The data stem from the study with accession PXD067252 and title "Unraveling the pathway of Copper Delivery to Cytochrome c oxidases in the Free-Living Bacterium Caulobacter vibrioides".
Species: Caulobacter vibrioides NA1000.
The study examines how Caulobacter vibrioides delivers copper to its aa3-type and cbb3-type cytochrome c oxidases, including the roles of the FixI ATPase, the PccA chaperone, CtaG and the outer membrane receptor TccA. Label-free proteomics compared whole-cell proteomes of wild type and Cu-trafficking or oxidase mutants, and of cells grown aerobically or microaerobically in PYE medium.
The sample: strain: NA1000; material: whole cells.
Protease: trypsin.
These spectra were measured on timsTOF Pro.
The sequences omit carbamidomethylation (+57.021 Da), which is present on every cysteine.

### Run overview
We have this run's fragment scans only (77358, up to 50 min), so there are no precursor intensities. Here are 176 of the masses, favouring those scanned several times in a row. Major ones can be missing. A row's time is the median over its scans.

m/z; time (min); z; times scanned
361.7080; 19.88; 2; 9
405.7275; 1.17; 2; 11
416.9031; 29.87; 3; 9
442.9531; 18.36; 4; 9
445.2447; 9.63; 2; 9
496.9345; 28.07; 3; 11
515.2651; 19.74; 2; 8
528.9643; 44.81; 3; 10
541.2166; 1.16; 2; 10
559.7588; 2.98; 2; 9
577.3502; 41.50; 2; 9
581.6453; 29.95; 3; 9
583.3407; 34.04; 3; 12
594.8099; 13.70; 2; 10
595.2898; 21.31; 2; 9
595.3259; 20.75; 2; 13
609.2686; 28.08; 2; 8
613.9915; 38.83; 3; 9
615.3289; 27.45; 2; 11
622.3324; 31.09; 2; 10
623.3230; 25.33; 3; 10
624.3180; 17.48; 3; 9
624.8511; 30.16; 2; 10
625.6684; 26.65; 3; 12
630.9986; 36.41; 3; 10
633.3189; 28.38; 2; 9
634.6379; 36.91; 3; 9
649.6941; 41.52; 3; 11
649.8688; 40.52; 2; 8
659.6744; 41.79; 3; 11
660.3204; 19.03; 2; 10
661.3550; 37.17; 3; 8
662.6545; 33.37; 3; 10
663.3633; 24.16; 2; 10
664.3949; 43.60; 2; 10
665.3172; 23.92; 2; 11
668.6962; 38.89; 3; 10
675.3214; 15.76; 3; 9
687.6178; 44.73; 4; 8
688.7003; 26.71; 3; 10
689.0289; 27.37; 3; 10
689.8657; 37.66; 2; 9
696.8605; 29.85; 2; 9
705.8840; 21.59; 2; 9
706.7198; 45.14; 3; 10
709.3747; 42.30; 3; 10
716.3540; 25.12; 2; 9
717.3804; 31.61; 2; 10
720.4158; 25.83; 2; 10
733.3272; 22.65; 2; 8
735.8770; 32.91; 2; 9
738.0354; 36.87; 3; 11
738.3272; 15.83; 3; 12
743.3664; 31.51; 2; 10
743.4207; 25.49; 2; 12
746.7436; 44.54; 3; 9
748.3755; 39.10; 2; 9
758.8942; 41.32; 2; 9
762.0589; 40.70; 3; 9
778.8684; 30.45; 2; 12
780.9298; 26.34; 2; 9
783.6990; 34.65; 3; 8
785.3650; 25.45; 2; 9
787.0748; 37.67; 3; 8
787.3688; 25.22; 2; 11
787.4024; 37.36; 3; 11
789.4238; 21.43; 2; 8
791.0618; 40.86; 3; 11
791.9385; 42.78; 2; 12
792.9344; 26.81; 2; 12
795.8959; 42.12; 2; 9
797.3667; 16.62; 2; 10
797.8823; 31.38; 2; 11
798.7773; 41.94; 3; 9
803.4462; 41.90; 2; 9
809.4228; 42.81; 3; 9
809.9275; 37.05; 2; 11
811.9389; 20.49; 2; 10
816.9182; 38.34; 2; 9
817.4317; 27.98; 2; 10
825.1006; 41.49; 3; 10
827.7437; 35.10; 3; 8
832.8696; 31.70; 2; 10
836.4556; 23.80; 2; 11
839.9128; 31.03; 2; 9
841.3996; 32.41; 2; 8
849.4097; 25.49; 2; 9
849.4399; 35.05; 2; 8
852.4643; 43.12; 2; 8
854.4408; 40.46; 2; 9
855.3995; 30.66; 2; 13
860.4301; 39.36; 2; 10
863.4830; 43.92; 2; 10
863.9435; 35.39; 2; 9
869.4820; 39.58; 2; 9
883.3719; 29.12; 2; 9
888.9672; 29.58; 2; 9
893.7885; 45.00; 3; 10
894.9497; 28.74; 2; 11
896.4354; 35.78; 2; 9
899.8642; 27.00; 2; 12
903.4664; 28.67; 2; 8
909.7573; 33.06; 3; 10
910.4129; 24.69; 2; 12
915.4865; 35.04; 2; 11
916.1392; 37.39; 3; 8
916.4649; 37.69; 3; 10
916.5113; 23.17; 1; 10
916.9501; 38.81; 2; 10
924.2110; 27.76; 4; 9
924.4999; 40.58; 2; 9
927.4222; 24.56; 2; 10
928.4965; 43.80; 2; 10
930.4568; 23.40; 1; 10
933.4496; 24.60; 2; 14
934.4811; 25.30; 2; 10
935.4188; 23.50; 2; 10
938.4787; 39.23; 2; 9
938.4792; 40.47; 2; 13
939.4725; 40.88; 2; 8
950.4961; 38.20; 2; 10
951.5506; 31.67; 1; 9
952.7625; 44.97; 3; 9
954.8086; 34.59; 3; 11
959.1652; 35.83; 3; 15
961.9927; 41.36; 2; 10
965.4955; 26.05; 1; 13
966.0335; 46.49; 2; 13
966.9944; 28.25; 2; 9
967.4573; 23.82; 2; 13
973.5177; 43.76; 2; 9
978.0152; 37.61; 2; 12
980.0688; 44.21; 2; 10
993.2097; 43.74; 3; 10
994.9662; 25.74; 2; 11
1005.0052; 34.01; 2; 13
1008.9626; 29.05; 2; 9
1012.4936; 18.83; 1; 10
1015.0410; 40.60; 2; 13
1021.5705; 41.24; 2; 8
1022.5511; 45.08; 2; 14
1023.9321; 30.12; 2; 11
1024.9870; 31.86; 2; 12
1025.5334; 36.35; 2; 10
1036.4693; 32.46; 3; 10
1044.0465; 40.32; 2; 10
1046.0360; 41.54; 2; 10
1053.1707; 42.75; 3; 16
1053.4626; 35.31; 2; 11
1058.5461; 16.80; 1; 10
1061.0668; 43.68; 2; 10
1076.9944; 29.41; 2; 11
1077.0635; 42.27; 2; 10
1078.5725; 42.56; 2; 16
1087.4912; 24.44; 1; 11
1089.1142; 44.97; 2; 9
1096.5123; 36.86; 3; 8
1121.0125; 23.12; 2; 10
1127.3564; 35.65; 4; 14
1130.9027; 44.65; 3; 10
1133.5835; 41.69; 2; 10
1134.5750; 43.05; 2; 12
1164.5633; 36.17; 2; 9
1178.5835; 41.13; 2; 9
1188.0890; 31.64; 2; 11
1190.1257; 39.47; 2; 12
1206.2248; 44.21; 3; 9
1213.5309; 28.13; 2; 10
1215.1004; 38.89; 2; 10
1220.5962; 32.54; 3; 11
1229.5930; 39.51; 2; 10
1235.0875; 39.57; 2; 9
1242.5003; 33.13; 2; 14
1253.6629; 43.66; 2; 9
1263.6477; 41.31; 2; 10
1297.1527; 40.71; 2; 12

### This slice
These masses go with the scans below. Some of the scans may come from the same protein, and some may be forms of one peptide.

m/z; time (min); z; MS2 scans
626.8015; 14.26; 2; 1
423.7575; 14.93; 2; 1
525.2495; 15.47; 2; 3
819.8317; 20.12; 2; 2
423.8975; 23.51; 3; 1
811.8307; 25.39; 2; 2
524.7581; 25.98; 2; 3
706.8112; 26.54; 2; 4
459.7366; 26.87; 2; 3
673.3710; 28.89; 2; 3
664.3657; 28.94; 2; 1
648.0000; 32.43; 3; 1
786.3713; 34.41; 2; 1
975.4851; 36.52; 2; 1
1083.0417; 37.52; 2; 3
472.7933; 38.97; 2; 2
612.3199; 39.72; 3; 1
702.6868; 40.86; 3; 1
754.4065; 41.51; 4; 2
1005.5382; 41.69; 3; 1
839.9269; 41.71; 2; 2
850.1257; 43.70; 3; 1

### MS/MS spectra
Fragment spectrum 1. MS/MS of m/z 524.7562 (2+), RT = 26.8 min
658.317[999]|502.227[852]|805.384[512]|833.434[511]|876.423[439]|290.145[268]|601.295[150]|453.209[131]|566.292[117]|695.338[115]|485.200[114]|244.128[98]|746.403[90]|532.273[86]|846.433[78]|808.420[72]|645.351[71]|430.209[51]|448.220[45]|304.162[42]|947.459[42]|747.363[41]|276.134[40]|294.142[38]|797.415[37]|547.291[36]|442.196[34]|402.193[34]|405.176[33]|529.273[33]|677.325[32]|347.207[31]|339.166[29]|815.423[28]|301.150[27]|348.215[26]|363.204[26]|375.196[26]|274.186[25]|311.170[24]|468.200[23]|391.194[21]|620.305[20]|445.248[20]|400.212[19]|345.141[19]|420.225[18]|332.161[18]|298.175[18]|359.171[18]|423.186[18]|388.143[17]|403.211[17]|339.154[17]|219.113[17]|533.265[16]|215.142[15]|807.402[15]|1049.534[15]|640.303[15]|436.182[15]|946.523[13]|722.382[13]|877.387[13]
Peptide call: TAAFGVPDDR
Match confidence: 0.99
Protein: Glucose-6-phosphate isomerase (pgi, B8GY92)
Assignments: 219.113 int(AF); 244.128 b(3); 276.134 int(AFG); 290.145 y(2); 301.150 y(5)^2; 388.143 y(3)-17; 405.176 y(3); 420.225 a(5); 430.209 b(5)-18; 448.220 b(5); 485.200 y(4)-17; 502.227 y(4); 529.273 b(6)-18; 547.291 b(6); 601.295 y(5); 640.303 y(6)-18; 658.317 y(6); 805.384 y(7); 876.423 y(8); 947.459 y(9)
Further peaks fit a co-eluting peptide: TLSTIEEVR, 2+, precursor 524.29. Ions: 215.142 b(2); 274.186 y(2); 532.273 y(4); 645.351 b(6); 746.403 y(6); 833.434 y(7); 946.523 y(8)

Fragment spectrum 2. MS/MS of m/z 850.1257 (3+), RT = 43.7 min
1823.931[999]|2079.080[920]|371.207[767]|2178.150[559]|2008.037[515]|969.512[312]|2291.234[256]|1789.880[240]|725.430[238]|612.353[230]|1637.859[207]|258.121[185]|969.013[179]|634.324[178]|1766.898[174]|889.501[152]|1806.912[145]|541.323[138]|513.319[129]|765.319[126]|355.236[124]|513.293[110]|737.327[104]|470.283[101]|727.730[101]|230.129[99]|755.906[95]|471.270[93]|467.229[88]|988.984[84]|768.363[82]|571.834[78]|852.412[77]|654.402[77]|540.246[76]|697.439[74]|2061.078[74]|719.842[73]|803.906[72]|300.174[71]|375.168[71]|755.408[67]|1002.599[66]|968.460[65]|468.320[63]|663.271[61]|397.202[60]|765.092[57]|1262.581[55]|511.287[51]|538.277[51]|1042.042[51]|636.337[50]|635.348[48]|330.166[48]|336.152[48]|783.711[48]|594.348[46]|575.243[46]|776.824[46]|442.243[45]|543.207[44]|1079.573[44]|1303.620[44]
Peptide call: AWLVAALGEQGANQHLAAISTALDK
Match confidence: 0.90
Protein: Glucose-6-phosphate isomerase (pgi, B8GY92)
Assignments: 230.129 a(2); 258.121 b(2); 355.236 int(LVAA); 371.207 b(3); 470.283 b(4); 513.319 a(5); 541.323 b(5); 594.348 b(6)-18; 612.353 b(6); 697.439 a(7); 725.430 b(7); 755.408 y(15)^2; 755.906 y(15)^2+i; 889.501 y(9); 969.013 y(19)^2; 969.512 y(19)^2+i; 1002.599 y(10); 1079.573 b(11)-17; 1637.859 y(16); 1766.898 y(17); 1806.912 y(18)-17; 1823.931 y(18); 2008.037 y(20); 2061.078 y(21)-18; 2079.080 y(21); 2178.150 y(22); 2291.234 y(23)

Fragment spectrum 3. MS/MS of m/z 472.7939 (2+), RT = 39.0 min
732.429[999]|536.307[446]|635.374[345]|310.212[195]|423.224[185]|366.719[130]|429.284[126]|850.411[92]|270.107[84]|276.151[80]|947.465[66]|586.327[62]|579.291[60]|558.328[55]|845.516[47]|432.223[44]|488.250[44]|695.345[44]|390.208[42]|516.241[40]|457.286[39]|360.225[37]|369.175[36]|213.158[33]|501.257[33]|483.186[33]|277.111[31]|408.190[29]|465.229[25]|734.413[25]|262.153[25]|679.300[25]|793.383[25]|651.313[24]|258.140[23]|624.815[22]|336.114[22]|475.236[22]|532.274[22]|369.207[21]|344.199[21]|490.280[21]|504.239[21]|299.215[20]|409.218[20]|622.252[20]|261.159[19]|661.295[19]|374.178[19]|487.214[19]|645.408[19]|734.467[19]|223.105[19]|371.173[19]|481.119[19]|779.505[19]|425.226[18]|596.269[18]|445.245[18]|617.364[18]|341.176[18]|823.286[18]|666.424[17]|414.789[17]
Peptide call: VLPVLFEK
Match confidence: 0.99
Protein: tRNA-2-methylthio-N(6)-dimethylallyladenosine synthase (miaB, A0A0H3C5U7)
Assignments: 213.158 b(2); 258.140 y(2)-18; 261.159 int(LF); 276.151 y(2); 310.212 b(3); 360.225 int(VLF); 366.719 y(6)^2; 423.224 y(3); 536.307 y(4); 586.327 int(PVLFE); 617.364 y(5)-18; 635.374 y(5); 732.429 y(6); 845.516 y(7)

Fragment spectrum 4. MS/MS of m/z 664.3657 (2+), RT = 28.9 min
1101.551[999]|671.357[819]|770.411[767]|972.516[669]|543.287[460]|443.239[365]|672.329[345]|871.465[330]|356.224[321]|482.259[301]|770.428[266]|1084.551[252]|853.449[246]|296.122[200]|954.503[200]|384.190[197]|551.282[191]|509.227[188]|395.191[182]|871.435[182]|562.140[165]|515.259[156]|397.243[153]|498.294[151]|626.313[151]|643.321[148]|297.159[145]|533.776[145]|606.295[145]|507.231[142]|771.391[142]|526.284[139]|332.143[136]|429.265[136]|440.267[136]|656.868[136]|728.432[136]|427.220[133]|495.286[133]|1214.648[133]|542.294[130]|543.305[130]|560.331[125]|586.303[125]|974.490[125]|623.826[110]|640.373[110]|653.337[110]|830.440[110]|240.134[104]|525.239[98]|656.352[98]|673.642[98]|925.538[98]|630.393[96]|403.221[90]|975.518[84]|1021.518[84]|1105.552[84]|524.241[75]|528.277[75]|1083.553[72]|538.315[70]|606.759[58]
Peptide call: LIETTVEVNT(-h2o)AR
Match confidence: 0.85
Protein: UDP-glucose 6-dehydrogenase (CCNA_02464, A0A0H3C951)
Assignments: 297.159 int(VNT(-h2o)); 356.224 b(3); 443.239 y(4); 542.294 y(5); 551.282 y(10)^2; 653.337 y(6)-18; 671.357 y(6); 770.411 y(7); 853.449 y(8)-18; 871.465 y(8); 954.503 y(9)-18; 972.516 y(9); 1083.553 y(10)-18; 1101.551 y(10); 1214.648 y(11)

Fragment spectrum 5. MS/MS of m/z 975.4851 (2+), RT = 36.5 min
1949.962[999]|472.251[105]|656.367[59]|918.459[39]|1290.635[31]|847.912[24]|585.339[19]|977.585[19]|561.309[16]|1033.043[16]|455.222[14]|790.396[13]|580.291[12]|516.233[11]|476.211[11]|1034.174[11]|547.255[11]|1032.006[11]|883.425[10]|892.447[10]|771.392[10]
Peptide call: LAADFAADEKFDALPAER
Match confidence: 0.99
Protein: tRNA-2-methylthio-N(6)-dimethylallyladenosine synthase (miaB, A0A0H3C5U7)
Assignments: 455.222 y(4)-17; 472.251 y(4); 585.339 y(5); 656.367 y(6); 771.392 y(7); 790.396 y(14)^2; 847.912 y(15)^2; 883.425 y(16)^2; 918.459 y(8); 1290.635 y(11); 1949.962 prec

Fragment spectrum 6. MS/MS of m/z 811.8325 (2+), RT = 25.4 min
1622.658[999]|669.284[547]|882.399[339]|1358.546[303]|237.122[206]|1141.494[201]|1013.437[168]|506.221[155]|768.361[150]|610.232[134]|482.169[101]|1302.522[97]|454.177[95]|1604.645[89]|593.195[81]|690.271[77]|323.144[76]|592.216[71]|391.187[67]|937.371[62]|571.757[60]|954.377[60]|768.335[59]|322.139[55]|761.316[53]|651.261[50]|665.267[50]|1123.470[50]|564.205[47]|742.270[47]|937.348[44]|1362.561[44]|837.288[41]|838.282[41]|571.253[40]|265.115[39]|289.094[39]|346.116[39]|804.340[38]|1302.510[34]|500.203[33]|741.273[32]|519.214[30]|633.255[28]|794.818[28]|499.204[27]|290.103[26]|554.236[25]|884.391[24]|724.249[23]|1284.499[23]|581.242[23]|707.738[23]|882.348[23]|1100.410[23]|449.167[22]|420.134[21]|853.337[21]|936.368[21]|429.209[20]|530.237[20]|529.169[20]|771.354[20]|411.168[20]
Peptide call: TYGCQMNVYDSER
Match confidence: 0.99
Protein: tRNA-2-methylthio-N(6)-dimethylallyladenosine synthase (miaB, A0A0H3C5U7)
Assignments: 237.122 a(2); 265.115 b(2); 322.139 b(3); 346.116 int(GCQ); 391.187 y(3); 420.134 int(CQM); 454.177 a(4); 482.169 b(4); 506.221 y(4); 571.253 y(9)^2; 592.216 b(5)-18; 593.195 b(5)-17; 610.232 b(5); 651.261 y(10)^2; 669.284 y(5); 724.249 b(6)-17; 741.273 b(6); 761.316 y(12)^2; 768.361 y(6); 837.288 b(7)-18; 838.282 b(7)-17; 882.399 y(7); 936.368 b(8)-18; 937.348 b(8)-17; 954.377 b(8); 1013.437 y(8); 1100.410 b(9)-17; 1123.470 y(9)-18; 1141.494 y(9); 1284.499 y(10)-17; 1358.546 y(11); 1622.658 prec

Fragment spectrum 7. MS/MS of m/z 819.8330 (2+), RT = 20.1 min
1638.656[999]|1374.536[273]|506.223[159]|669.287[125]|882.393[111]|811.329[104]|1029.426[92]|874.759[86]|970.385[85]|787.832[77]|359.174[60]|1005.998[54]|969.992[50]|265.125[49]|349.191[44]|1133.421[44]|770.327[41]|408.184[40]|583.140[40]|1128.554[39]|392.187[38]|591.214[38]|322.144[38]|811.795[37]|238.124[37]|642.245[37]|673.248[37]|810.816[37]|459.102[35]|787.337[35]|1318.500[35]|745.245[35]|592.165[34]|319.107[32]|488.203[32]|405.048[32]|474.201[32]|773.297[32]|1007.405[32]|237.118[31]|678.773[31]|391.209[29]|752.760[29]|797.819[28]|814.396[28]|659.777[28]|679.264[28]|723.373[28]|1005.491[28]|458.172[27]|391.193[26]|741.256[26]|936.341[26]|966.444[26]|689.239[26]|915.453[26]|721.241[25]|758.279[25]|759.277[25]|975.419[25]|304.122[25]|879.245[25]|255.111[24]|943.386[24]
Against scan 6, the neutral mass is about 16.00 Da heavier. Shared peaks include that scan's b(3), y(3), y(4), y(5) and y(7). Moved by the same mass: that scan's b(8) to 970.385, y(8) to 1029.426, y(11) to 1374.536.
Peptide call: TYGCQM(ox)NVYDSER
Match confidence: 0.99
Protein: tRNA-2-methylthio-N(6)-dimethylallyladenosine synthase (miaB, A0A0H3C5U7)
Assignments: 322.144 b(3); 391.193 y(3); 488.203 y(4)-18; 506.223 y(4); 669.287 y(5); 678.773 y(11)-18^2; 679.264 y(11)-17^2; 787.832 prec-64^2; 810.816 prec-18^2; 811.329 prec-17^2; 882.393 y(7); 970.385 b(8); 1029.426 y(8); 1133.421 b(9); 1374.536 y(11); 1638.656 prec

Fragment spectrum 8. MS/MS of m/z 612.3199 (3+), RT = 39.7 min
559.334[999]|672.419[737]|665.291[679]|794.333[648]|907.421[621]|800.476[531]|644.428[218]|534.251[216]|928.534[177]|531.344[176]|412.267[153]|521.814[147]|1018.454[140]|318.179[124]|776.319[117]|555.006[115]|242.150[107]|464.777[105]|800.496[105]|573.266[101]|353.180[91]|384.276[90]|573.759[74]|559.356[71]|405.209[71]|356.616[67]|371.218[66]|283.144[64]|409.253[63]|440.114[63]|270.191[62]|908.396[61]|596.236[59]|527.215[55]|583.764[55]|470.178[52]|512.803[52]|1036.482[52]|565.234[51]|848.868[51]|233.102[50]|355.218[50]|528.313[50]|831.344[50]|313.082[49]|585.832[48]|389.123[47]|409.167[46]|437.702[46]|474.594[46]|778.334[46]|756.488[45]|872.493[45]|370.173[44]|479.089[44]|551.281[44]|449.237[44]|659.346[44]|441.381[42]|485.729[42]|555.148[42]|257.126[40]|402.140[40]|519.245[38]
Peptide call: RLAAFLQQLEMESNGK
Match confidence: 0.99
Protein: Glucose-6-phosphate isomerase (pgi, B8GY92)
Assignments: 242.150 int(LQ); 257.126 int(QQ); 270.191 b(2); 318.179 y(3); 405.209 y(4); 412.267 b(4); 464.777 b(8)^2; 512.803 b(9)-17^2; 534.251 y(5); 559.334 b(5); 573.266 y(10)-18^2; 573.759 y(10)-17^2; 585.832 b(10)^2; 644.428 a(6); 665.291 y(6); 672.419 b(6); 776.319 y(7)-18; 794.333 y(7); 800.476 b(7); 907.421 y(8); 928.534 b(8); 1018.454 y(9)-17

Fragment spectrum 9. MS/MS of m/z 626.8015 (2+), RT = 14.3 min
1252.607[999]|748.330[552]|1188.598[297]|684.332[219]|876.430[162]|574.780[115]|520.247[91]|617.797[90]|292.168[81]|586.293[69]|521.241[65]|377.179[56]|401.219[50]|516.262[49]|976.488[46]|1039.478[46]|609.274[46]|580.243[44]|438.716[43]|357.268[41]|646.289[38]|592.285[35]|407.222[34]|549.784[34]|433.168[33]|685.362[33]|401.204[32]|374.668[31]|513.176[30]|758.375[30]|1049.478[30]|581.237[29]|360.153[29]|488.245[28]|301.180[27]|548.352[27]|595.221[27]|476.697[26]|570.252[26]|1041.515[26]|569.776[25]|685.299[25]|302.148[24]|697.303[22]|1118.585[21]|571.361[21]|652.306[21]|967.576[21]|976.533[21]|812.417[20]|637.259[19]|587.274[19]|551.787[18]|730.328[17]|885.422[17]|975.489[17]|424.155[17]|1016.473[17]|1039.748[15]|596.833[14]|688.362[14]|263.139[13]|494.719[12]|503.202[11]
Peptide call: NVYKPAEM(ox)ER
Match confidence: 0.99
Protein: UDP-glucose 6-dehydrogenase (CCNA_02464, A0A0H3C951)
Assignments: 360.153 b(3)-17; 374.668 y(6)^2; 377.179 b(3); 438.716 y(7)^2; 488.245 b(4)-17; 520.247 y(8)^2; 569.776 y(9)^2; 580.243 y(4); 587.274 y(5)-64; 617.797 prec-18^2; 684.332 y(6)-64; 730.328 y(6)-18; 748.330 y(6); 876.430 y(7); 975.489 y(8)-64; 1039.478 y(8)

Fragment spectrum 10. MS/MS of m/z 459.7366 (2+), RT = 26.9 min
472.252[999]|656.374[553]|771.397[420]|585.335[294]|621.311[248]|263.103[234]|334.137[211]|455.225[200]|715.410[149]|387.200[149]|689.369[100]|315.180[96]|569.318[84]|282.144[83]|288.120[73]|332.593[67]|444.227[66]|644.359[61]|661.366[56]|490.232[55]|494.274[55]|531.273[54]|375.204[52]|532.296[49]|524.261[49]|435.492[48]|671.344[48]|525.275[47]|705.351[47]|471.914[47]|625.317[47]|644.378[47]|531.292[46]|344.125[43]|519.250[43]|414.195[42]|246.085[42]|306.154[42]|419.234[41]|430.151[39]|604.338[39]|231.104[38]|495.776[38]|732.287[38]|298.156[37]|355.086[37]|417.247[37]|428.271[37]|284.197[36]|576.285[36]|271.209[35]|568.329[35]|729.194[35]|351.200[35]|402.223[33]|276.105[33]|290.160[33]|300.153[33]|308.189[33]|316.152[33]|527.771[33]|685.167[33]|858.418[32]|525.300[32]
Compared with scan 5, the neutral mass is about 1031.50 Da lighter. The peaks in common include that scan's y(4), y(5), y(6) and y(7).
Peptide call: FDALPAER
Match confidence: 0.99
Protein: tRNA-2-methylthio-N(6)-dimethylallyladenosine synthase (miaB, A0A0H3C5U7)
Assignments: 263.103 b(2); 334.137 b(3); 455.225 y(4)-17; 472.252 y(4); 585.335 y(5); 656.374 y(6); 771.397 y(7)

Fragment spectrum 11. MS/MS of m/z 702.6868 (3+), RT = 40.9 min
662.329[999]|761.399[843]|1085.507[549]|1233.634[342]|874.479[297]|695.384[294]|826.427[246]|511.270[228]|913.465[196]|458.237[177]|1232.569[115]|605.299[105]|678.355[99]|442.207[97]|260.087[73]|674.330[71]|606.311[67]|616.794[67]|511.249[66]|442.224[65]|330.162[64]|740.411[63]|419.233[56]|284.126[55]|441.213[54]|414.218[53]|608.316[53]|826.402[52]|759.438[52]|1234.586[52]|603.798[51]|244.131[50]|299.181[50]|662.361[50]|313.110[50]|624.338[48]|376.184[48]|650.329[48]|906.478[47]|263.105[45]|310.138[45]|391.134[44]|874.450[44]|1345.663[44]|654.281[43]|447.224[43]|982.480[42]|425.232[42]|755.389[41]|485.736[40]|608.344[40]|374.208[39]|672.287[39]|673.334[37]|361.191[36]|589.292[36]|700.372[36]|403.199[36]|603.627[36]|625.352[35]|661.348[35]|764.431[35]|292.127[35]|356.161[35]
Peptide call: AARPDIAMSGDFIVGFPGER
Match confidence: 0.99
Protein: tRNA-2-methylthio-N(6)-dimethylallyladenosine synthase (miaB, A0A0H3C5U7)
Assignments: 260.087 int(SGD); 263.105 int(DF); 284.126 int(PGE); 299.181 b(3); 403.199 int(IAMS); 441.213 y(4)-17; 458.237 y(4); 485.736 b(10)^2; 511.270 b(5); 605.299 y(5); 616.794 b(12)^2; 624.338 b(6); 662.329 y(6); 673.334 b(13)^2; 678.355 b(7)-17; 695.384 b(7); 761.399 y(7); 826.427 b(8); 874.479 y(8); 913.465 b(9); 982.480 y(18)^2; 1085.507 b(11); 1232.569 b(12); 1345.663 b(13)

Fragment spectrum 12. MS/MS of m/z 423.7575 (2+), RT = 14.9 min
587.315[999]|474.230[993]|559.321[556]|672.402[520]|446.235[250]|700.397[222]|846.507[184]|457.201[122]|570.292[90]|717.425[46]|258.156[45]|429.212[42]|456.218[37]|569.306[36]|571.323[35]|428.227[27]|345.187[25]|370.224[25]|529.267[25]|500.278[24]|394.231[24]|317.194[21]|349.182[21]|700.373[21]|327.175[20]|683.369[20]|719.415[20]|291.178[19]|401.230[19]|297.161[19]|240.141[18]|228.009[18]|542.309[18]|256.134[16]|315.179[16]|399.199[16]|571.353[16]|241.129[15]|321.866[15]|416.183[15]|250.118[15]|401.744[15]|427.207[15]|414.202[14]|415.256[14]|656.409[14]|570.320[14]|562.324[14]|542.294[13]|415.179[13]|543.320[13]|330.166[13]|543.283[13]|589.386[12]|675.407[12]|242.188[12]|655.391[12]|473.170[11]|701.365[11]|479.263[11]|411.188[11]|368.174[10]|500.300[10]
Peptide call: RTSELIK
Match confidence: 0.95
Protein: UDP-glucose 6-dehydrogenase (CCNA_02464, A0A0H3C951)
Assignments: 240.141 b(2)-18; 241.129 b(2)-17; 242.188 y(2)-18; 258.156 b(2); 317.194 a(3); 327.175 b(3)-18; 330.166 int(SEL); 345.187 b(3); 446.235 a(4); 456.218 b(4)-18; 457.201 b(4)-17; 474.230 b(4); 559.321 a(5); 569.306 b(5)-18; 570.292 b(5)-17; 587.315 b(5); 672.402 a(6); 683.369 b(6)-17; 700.397 b(6); 846.507 prec

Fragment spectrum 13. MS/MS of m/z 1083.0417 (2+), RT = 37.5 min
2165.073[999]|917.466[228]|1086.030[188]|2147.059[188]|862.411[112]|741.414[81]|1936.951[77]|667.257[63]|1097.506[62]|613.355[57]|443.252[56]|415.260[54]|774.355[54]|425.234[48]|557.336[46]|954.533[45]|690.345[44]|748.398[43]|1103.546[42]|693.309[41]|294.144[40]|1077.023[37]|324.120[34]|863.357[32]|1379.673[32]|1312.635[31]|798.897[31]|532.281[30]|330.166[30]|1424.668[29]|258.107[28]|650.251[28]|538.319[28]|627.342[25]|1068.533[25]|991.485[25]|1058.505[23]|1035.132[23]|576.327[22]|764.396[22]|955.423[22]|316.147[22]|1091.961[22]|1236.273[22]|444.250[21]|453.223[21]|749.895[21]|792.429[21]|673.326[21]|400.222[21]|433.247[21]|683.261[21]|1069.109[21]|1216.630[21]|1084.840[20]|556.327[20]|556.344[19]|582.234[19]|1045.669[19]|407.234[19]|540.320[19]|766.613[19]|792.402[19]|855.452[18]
Peptide call: EVTLLGQNVNAYDGDGSTLAK
Match confidence: 0.99
Protein: tRNA-2-methylthio-N(6)-dimethylallyladenosine synthase (miaB, A0A0H3C5U7)
Assignments: 330.166 b(3); 415.260 y(4)-17; 425.234 b(4)-18; 443.252 b(4); 538.319 b(5)-18; 556.327 b(5); 576.327 y(6); 613.355 b(6); 741.414 b(7); 748.398 y(8); 855.452 b(8); 954.533 b(9); 1097.506 y(11); 1424.668 y(14); 1936.951 y(19); 2165.073 prec

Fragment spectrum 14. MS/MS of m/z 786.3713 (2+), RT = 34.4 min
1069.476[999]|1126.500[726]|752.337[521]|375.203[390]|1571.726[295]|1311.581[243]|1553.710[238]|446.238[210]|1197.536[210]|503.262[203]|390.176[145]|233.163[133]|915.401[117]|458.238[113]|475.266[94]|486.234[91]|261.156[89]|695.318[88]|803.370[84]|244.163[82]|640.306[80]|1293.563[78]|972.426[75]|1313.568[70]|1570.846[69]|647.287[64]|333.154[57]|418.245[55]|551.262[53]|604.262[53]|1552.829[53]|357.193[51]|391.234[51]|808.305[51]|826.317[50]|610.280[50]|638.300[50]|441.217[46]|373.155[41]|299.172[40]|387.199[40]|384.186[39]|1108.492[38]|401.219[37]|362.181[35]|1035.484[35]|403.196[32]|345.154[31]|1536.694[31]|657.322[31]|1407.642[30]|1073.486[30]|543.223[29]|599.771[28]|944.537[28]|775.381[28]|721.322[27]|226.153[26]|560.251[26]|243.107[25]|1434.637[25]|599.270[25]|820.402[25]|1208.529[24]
Peptide call: FLNAGPGYGGSCFPK
Match confidence: 0.99
Protein: UDP-glucose 6-dehydrogenase (CCNA_02464, A0A0H3C951)
Assignments: 226.153 y(2)-18; 233.163 a(2); 243.107 int(NAG); 244.163 y(2); 261.156 b(2); 299.172 int(LNA); 357.193 b(3)-18; 375.203 b(3); 391.234 y(3); 418.245 a(4); 446.238 b(4); 475.266 a(5); 486.234 b(5)-17; 503.262 b(5); 551.262 y(4); 599.270 y(12)^2; 599.771 y(12)^2+i; 638.300 y(5); 640.306 b(7)-17; 647.287 y(13)-18^2; 695.318 y(6); 752.337 y(7); 803.370 b(8)-17; 820.402 b(8); 915.401 y(8); 972.426 y(9); 1069.476 y(10); 1108.492 y(11)-18; 1126.500 y(11); 1197.536 y(12); 1293.563 y(13)-18; 1311.581 y(13); 1571.726 prec

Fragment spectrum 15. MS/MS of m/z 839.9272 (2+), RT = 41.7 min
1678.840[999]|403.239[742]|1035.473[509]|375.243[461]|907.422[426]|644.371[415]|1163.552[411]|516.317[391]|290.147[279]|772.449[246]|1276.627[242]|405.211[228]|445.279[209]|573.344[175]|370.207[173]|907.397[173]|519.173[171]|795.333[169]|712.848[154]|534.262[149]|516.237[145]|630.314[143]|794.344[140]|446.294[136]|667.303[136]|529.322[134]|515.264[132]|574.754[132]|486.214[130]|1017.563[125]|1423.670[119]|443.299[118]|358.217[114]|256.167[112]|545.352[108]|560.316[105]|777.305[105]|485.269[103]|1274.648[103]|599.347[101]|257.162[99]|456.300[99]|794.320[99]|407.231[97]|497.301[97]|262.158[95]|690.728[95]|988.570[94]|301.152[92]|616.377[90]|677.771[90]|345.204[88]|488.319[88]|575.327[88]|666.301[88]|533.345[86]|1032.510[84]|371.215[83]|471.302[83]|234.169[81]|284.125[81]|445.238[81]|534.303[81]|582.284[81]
Against scan 8, the neutral mass is about 156.10 Da lighter. Shared peaks include that scan's y(4), y(5), y(7) and y(8). Shifted by that mass: scan 8's b(4) to 256.167 (b(3) here), b(5) to 403.239 (b(4) here), b(6) to 516.317 (b(5) here), b(7) to 644.371 (b(6) here), b(8) to 772.449 (b(7) here).
Peptide call: LAAFLQQLEMESNGK
Match confidence: 0.99
Protein: Glucose-6-phosphate isomerase (pgi, B8GY92)
Assignments: 256.167 b(3); 301.152 y(3)-17; 370.207 int(LQQ); 375.243 a(4); 403.239 b(4); 405.211 y(4); 516.237 y(5)-18; 516.317 b(5); 534.262 y(5); 644.371 b(6); 772.449 b(7); 777.305 y(7)-17; 794.344 y(7); 907.422 y(8); 1035.473 y(9); 1163.552 y(10); 1274.648 b(11); 1276.627 y(11); 1423.670 y(12)

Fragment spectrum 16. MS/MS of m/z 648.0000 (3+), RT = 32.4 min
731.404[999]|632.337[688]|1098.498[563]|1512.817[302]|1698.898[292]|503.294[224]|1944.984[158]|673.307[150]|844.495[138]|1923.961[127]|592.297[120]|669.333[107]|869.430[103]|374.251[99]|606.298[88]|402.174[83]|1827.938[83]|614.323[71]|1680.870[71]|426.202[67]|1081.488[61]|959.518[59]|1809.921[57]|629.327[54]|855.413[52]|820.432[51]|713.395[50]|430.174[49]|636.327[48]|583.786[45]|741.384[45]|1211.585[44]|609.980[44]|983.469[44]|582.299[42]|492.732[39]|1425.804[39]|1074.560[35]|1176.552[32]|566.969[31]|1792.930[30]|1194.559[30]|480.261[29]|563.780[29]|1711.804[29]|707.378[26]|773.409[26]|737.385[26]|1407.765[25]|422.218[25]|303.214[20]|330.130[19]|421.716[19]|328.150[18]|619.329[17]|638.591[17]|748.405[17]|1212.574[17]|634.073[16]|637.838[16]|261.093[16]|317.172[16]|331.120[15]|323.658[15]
Peptide call: GGEWSRPVNDIVEEAKR
Match confidence: 0.99
Protein: tRNA-2-methylthio-N(6)-dimethylallyladenosine synthase (miaB, A0A0H3C5U7)
Assignments: 303.214 y(2); 328.150 b(6)-18^2; 330.130 int(EEA); 374.251 y(3); 426.202 int(PVND); 430.174 b(4); 480.261 y(8)^2; 503.294 y(4); 566.969 y(14)^3; 606.298 b(11)^2; 609.980 y(15)^3; 614.323 y(5)-18; 632.337 y(5); 673.307 b(6); 713.395 y(12)^2; 731.404 y(6); 748.405 y(13)-17^2; 844.495 y(7); 869.430 b(8); 959.518 y(8); 983.469 b(9); 1098.498 b(10); 1194.559 b(11)-17; 1211.585 b(11); 1407.765 y(12)-18; 1512.817 y(13); 1680.870 y(14)-18; 1698.898 y(14); 1809.921 y(15)-18; 1827.938 y(15)

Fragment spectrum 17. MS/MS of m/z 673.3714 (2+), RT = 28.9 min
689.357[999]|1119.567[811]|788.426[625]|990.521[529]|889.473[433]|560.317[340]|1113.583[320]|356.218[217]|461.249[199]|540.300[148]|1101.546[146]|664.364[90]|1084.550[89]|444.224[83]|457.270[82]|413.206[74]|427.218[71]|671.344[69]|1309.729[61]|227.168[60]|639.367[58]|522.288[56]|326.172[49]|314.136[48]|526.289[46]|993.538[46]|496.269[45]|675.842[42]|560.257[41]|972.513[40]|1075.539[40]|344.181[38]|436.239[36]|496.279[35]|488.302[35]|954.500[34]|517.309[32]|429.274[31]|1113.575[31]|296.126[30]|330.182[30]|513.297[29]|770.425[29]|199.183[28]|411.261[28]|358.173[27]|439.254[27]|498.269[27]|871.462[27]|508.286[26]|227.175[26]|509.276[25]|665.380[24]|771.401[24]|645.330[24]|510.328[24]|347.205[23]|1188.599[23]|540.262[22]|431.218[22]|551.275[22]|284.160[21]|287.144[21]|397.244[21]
Relative to scan 4, this peptide measures about 18.01 Da heavier. Recurring here: that scan's b(3). Shifted by that mass: that scan's y(4) to 461.249, y(5) to 560.317, y(6) to 689.357, y(7) to 788.426, y(8) to 889.473.
Peptide call: LIETTVEVNTAR
Match confidence: 0.99
Protein: UDP-glucose 6-dehydrogenase (CCNA_02464, A0A0H3C951)
Assignments: 199.183 a(2); 227.175 b(2); 326.172 int(IET-18); 330.182 y(3)-17; 344.181 int(IET); 347.205 y(3); 356.218 b(3); 429.274 a(4); 431.218 int(ETTV); 436.239 y(8)-18^2; 439.254 b(4)-18; 444.224 y(4)-17; 457.270 b(4); 461.249 y(4); 540.300 b(5)-18; 551.275 y(10)-18^2; 560.317 y(5); 639.367 b(6)-18; 664.364 prec-18^2; 671.344 y(6)-18; 689.357 y(6); 770.425 y(7)-18; 771.401 y(7)-17; 788.426 y(7); 871.462 y(8)-18; 889.473 y(8); 972.513 y(9)-18; 990.521 y(9); 1101.546 y(10)-18; 1119.567 y(10)

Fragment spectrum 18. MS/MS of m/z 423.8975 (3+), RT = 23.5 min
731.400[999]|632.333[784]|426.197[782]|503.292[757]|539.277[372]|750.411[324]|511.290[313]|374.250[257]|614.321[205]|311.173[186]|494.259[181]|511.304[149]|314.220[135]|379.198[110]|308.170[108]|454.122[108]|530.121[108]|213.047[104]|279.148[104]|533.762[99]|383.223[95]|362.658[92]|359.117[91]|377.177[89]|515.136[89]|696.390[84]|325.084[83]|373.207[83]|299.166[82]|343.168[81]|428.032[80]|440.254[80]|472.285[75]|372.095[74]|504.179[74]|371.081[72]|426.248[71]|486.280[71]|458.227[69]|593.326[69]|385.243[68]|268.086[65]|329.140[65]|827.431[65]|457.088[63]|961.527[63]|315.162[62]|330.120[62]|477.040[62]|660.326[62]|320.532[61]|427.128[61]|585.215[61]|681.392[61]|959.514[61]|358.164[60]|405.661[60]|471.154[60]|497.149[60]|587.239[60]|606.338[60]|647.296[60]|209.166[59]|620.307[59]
Relative to scan 16, the neutral mass is about 672.31 Da lighter. The peaks in common include that scan's y(3), y(4), y(5), y(6) and y(8). Shifted by that mass: that scan's b(10) to 426.197 (b(4) here), b(11) to 539.277 (b(5) here).
Peptide call: PVNDIVEEAKR
Match confidence: 0.99
Protein: tRNA-2-methylthio-N(6)-dimethylallyladenosine synthase (miaB, A0A0H3C5U7)
Assignments: 311.173 b(3); 374.250 y(3); 426.197 b(4); 458.227 int(EEAK); 503.292 y(4); 539.277 b(5); 614.321 y(5)-18; 632.333 y(5); 731.400 y(6); 959.514 y(8)

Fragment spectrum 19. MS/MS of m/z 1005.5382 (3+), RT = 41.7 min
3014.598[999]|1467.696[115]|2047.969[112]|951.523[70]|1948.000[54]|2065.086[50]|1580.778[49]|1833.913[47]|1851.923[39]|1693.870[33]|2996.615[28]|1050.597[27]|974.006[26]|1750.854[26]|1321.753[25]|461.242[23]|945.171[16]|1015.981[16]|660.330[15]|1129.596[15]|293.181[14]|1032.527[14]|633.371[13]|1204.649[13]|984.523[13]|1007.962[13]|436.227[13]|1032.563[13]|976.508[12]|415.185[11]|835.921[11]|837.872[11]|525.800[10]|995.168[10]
Peptide call: SPYLQAVHAEGGEQLIGTIVPVHIESAAK
Match confidence: 0.90
Protein: tRNA-2-methylthio-N(6)-dimethylallyladenosine synthase (miaB, A0A0H3C5U7)
Assignments: 461.242 b(4); 525.800 y(10)^2; 660.330 b(6); 951.523 y(9); 974.006 b(19)-18^2; 1032.527 b(20)^2; 1032.563 y(10)-18; 1050.597 y(10); 1204.649 y(24)-18^2; 1321.753 y(13); 1467.696 b(14); 1580.778 b(15); 1693.870 b(16); 1750.854 b(17); 1833.913 b(18)-18; 1851.923 b(18); 1948.000 b(19)-17; 3014.598 prec

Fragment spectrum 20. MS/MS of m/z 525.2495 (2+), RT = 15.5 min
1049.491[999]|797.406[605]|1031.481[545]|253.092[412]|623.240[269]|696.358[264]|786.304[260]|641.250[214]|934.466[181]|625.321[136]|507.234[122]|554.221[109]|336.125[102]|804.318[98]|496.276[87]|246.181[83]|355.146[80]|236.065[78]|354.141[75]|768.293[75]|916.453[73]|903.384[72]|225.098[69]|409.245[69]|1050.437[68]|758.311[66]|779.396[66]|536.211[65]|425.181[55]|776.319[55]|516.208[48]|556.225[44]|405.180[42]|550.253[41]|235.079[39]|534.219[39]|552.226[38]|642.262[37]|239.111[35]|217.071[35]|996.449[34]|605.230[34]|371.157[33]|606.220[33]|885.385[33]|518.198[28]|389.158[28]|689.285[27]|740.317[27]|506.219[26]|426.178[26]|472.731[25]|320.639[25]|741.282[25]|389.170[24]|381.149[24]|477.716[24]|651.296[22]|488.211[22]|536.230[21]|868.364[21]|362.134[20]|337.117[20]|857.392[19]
Peptide call: DHTAESYVK
Match confidence: 0.99
Protein: tRNA-2-methylthio-N(6)-dimethylallyladenosine synthase (miaB, A0A0H3C5U7)
Assignments: 225.098 a(2); 235.079 b(2)-18; 246.181 y(2); 253.092 b(2); 354.141 b(3); 389.170 int(TAES); 409.245 y(3); 425.181 b(4); 496.276 y(4); 536.211 b(5)-18; 554.221 b(5); 623.240 b(6)-18; 625.321 y(5); 641.250 b(6); 696.358 y(6); 776.319 a(7); 779.396 y(7)-18; 786.304 b(7)-18; 797.406 y(7); 804.318 b(7); 903.384 b(8); 916.453 y(8)-18; 934.466 y(8); 1049.491 prec

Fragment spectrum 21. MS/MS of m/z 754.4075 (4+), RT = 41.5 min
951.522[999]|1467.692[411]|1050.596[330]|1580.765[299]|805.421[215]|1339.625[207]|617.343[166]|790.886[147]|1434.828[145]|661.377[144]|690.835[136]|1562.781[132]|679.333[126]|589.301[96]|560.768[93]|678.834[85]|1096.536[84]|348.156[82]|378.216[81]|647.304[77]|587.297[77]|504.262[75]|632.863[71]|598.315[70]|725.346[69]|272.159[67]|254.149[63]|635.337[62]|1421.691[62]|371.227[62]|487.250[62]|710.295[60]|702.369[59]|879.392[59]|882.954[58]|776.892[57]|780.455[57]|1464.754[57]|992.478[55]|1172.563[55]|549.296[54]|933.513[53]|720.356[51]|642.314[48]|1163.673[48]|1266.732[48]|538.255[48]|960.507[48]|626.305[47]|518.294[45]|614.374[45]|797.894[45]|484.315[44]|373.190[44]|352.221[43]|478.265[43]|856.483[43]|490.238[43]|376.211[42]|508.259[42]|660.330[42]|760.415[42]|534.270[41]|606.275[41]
Same neutral mass as scan 19, in a different charge state and at about the same time. Recurring here: that scan's b(6), b(14), b(15), y(9) and y(10).
Peptide call: SPYLQAVHAEGGEQLIGTIVPVHIESAAK
Match confidence: 0.90
Protein: tRNA-2-methylthio-N(6)-dimethylallyladenosine synthase (miaB, A0A0H3C5U7)
Assignments: 272.159 y(3)-17; 348.156 b(3); 371.227 int(GTIV); 487.250 y(5)-18; 589.301 b(5); 632.863 y(12)^2; 642.314 b(6)-18; 660.330 b(6); 661.377 y(13)^2; 725.346 b(14)-18^2; 790.886 b(15)^2; 933.513 y(9)-18; 951.522 y(9); 1050.596 y(10); 1096.536 b(10); 1163.673 y(11); 1339.625 b(13); 1434.828 y(14); 1467.692 b(14); 1580.765 b(15)

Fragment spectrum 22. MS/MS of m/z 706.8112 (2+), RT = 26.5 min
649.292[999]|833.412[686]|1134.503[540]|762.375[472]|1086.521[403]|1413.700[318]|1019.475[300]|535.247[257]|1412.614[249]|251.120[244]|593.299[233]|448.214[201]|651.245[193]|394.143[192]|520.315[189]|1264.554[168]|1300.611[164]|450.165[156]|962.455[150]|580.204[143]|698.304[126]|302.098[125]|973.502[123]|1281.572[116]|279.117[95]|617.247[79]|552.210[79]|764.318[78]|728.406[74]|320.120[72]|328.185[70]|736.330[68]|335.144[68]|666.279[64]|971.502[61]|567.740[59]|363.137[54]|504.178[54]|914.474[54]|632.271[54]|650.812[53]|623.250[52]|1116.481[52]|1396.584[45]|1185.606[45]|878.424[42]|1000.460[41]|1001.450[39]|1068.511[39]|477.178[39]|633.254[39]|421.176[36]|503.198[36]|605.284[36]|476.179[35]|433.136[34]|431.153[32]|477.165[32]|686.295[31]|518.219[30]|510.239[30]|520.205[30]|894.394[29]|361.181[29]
Peptide call: MFDGEAINSSEGR
Match confidence: 0.99
Protein: Glucose-6-phosphate isomerase (pgi, B8GY92)
Assignments: 251.120 a(2); 279.117 b(2); 302.098 int(DGE); 361.181 y(3); 394.143 b(3); 448.214 y(4); 510.239 y(10)^2; 518.219 y(5)-17; 535.247 y(5); 552.210 a(5); 580.204 b(5); 623.250 a(6); 649.292 y(6); 651.245 b(6); 762.375 y(7); 833.412 y(8); 962.455 y(9); 1019.475 y(10); 1134.503 y(11); 1264.554 y(12)-17; 1281.572 y(12); 1412.614 prec
Further peaks fit a co-eluting peptide: IDVNGADAHPLYK, 2+, precursor 706.86. Ions: 328.185 b(3); 520.315 y(4); 728.406 y(6); 914.474 y(8); 971.502 y(9)

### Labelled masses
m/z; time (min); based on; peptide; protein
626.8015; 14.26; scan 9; NVYKPAEM(ox)ER; UDP-glucose 6-dehydrogenase (A0A0H3C951)
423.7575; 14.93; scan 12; RTSELIK; UDP-glucose 6-dehydrogenase (A0A0H3C951)
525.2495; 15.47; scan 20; DHTAESYVK; miaB
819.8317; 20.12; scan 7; TYGCQM(ox)NVYDSER; miaB
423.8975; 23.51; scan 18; PVNDIVEEAKR; miaB
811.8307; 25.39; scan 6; TYGCQMNVYDSER; miaB
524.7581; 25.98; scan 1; TAAFGVPDDR; pgi
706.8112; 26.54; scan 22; MFDGEAINSSEGR; pgi
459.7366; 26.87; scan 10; FDALPAER; miaB
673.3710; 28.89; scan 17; LIETTVEVNTAR; UDP-glucose 6-dehydrogenase (A0A0H3C951)
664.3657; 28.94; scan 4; LIETTVEVNT(-h2o)AR; UDP-glucose 6-dehydrogenase (A0A0H3C951)
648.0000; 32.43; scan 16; GGEWSRPVNDIVEEAKR; miaB
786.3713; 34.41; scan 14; FLNAGPGYGGSCFPK; UDP-glucose 6-dehydrogenase (A0A0H3C951)
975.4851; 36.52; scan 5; LAADFAADEKFDALPAER; miaB
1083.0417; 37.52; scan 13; EVTLLGQNVNAYDGDGSTLAK; miaB
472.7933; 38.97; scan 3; VLPVLFEK; miaB
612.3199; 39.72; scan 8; RLAAFLQQLEMESNGK; pgi
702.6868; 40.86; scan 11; AARPDIAMSGDFIVGFPGER; miaB
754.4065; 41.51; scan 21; SPYLQAVHAEGGEQLIGTIVPVHIESAAK; miaB
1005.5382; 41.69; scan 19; SPYLQAVHAEGGEQLIGTIVPVHIESAAK; miaB
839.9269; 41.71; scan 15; LAAFLQQLEMESNGK; pgi
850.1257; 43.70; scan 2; AWLVAALGEQGANQHLAAISTALDK; pgi

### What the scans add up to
- Scans 1, 2, 8, 15 and 22: 5 peptides of Glucose-6-phosphate isomerase (pgi, B8GY92). These scans cover residues 77-89, 219-253 and 338-353 of its 539 residues.
- Scans 3, 5, 6, 7, 10, 11, 13, 16, 18, 19, 20 and 21: 10 peptides of tRNA-2-methylthio-N(6)-dimethylallyladenosine synthase (miaB, A0A0H3C5U7). These scans cover residues 13-25, 133-150, 179-195, 203-223, 283-291, 298-317, 387-394 and 406-434 of its 448 residues.
- Scans 4, 9, 12, 14 and 17: 4 peptides of UDP-glucose 6-dehydrogenase (CCNA_02464, A0A0H3C951). These scans cover residues 201-207, 252-266, 284-295 and 415-424 of its 435 residues.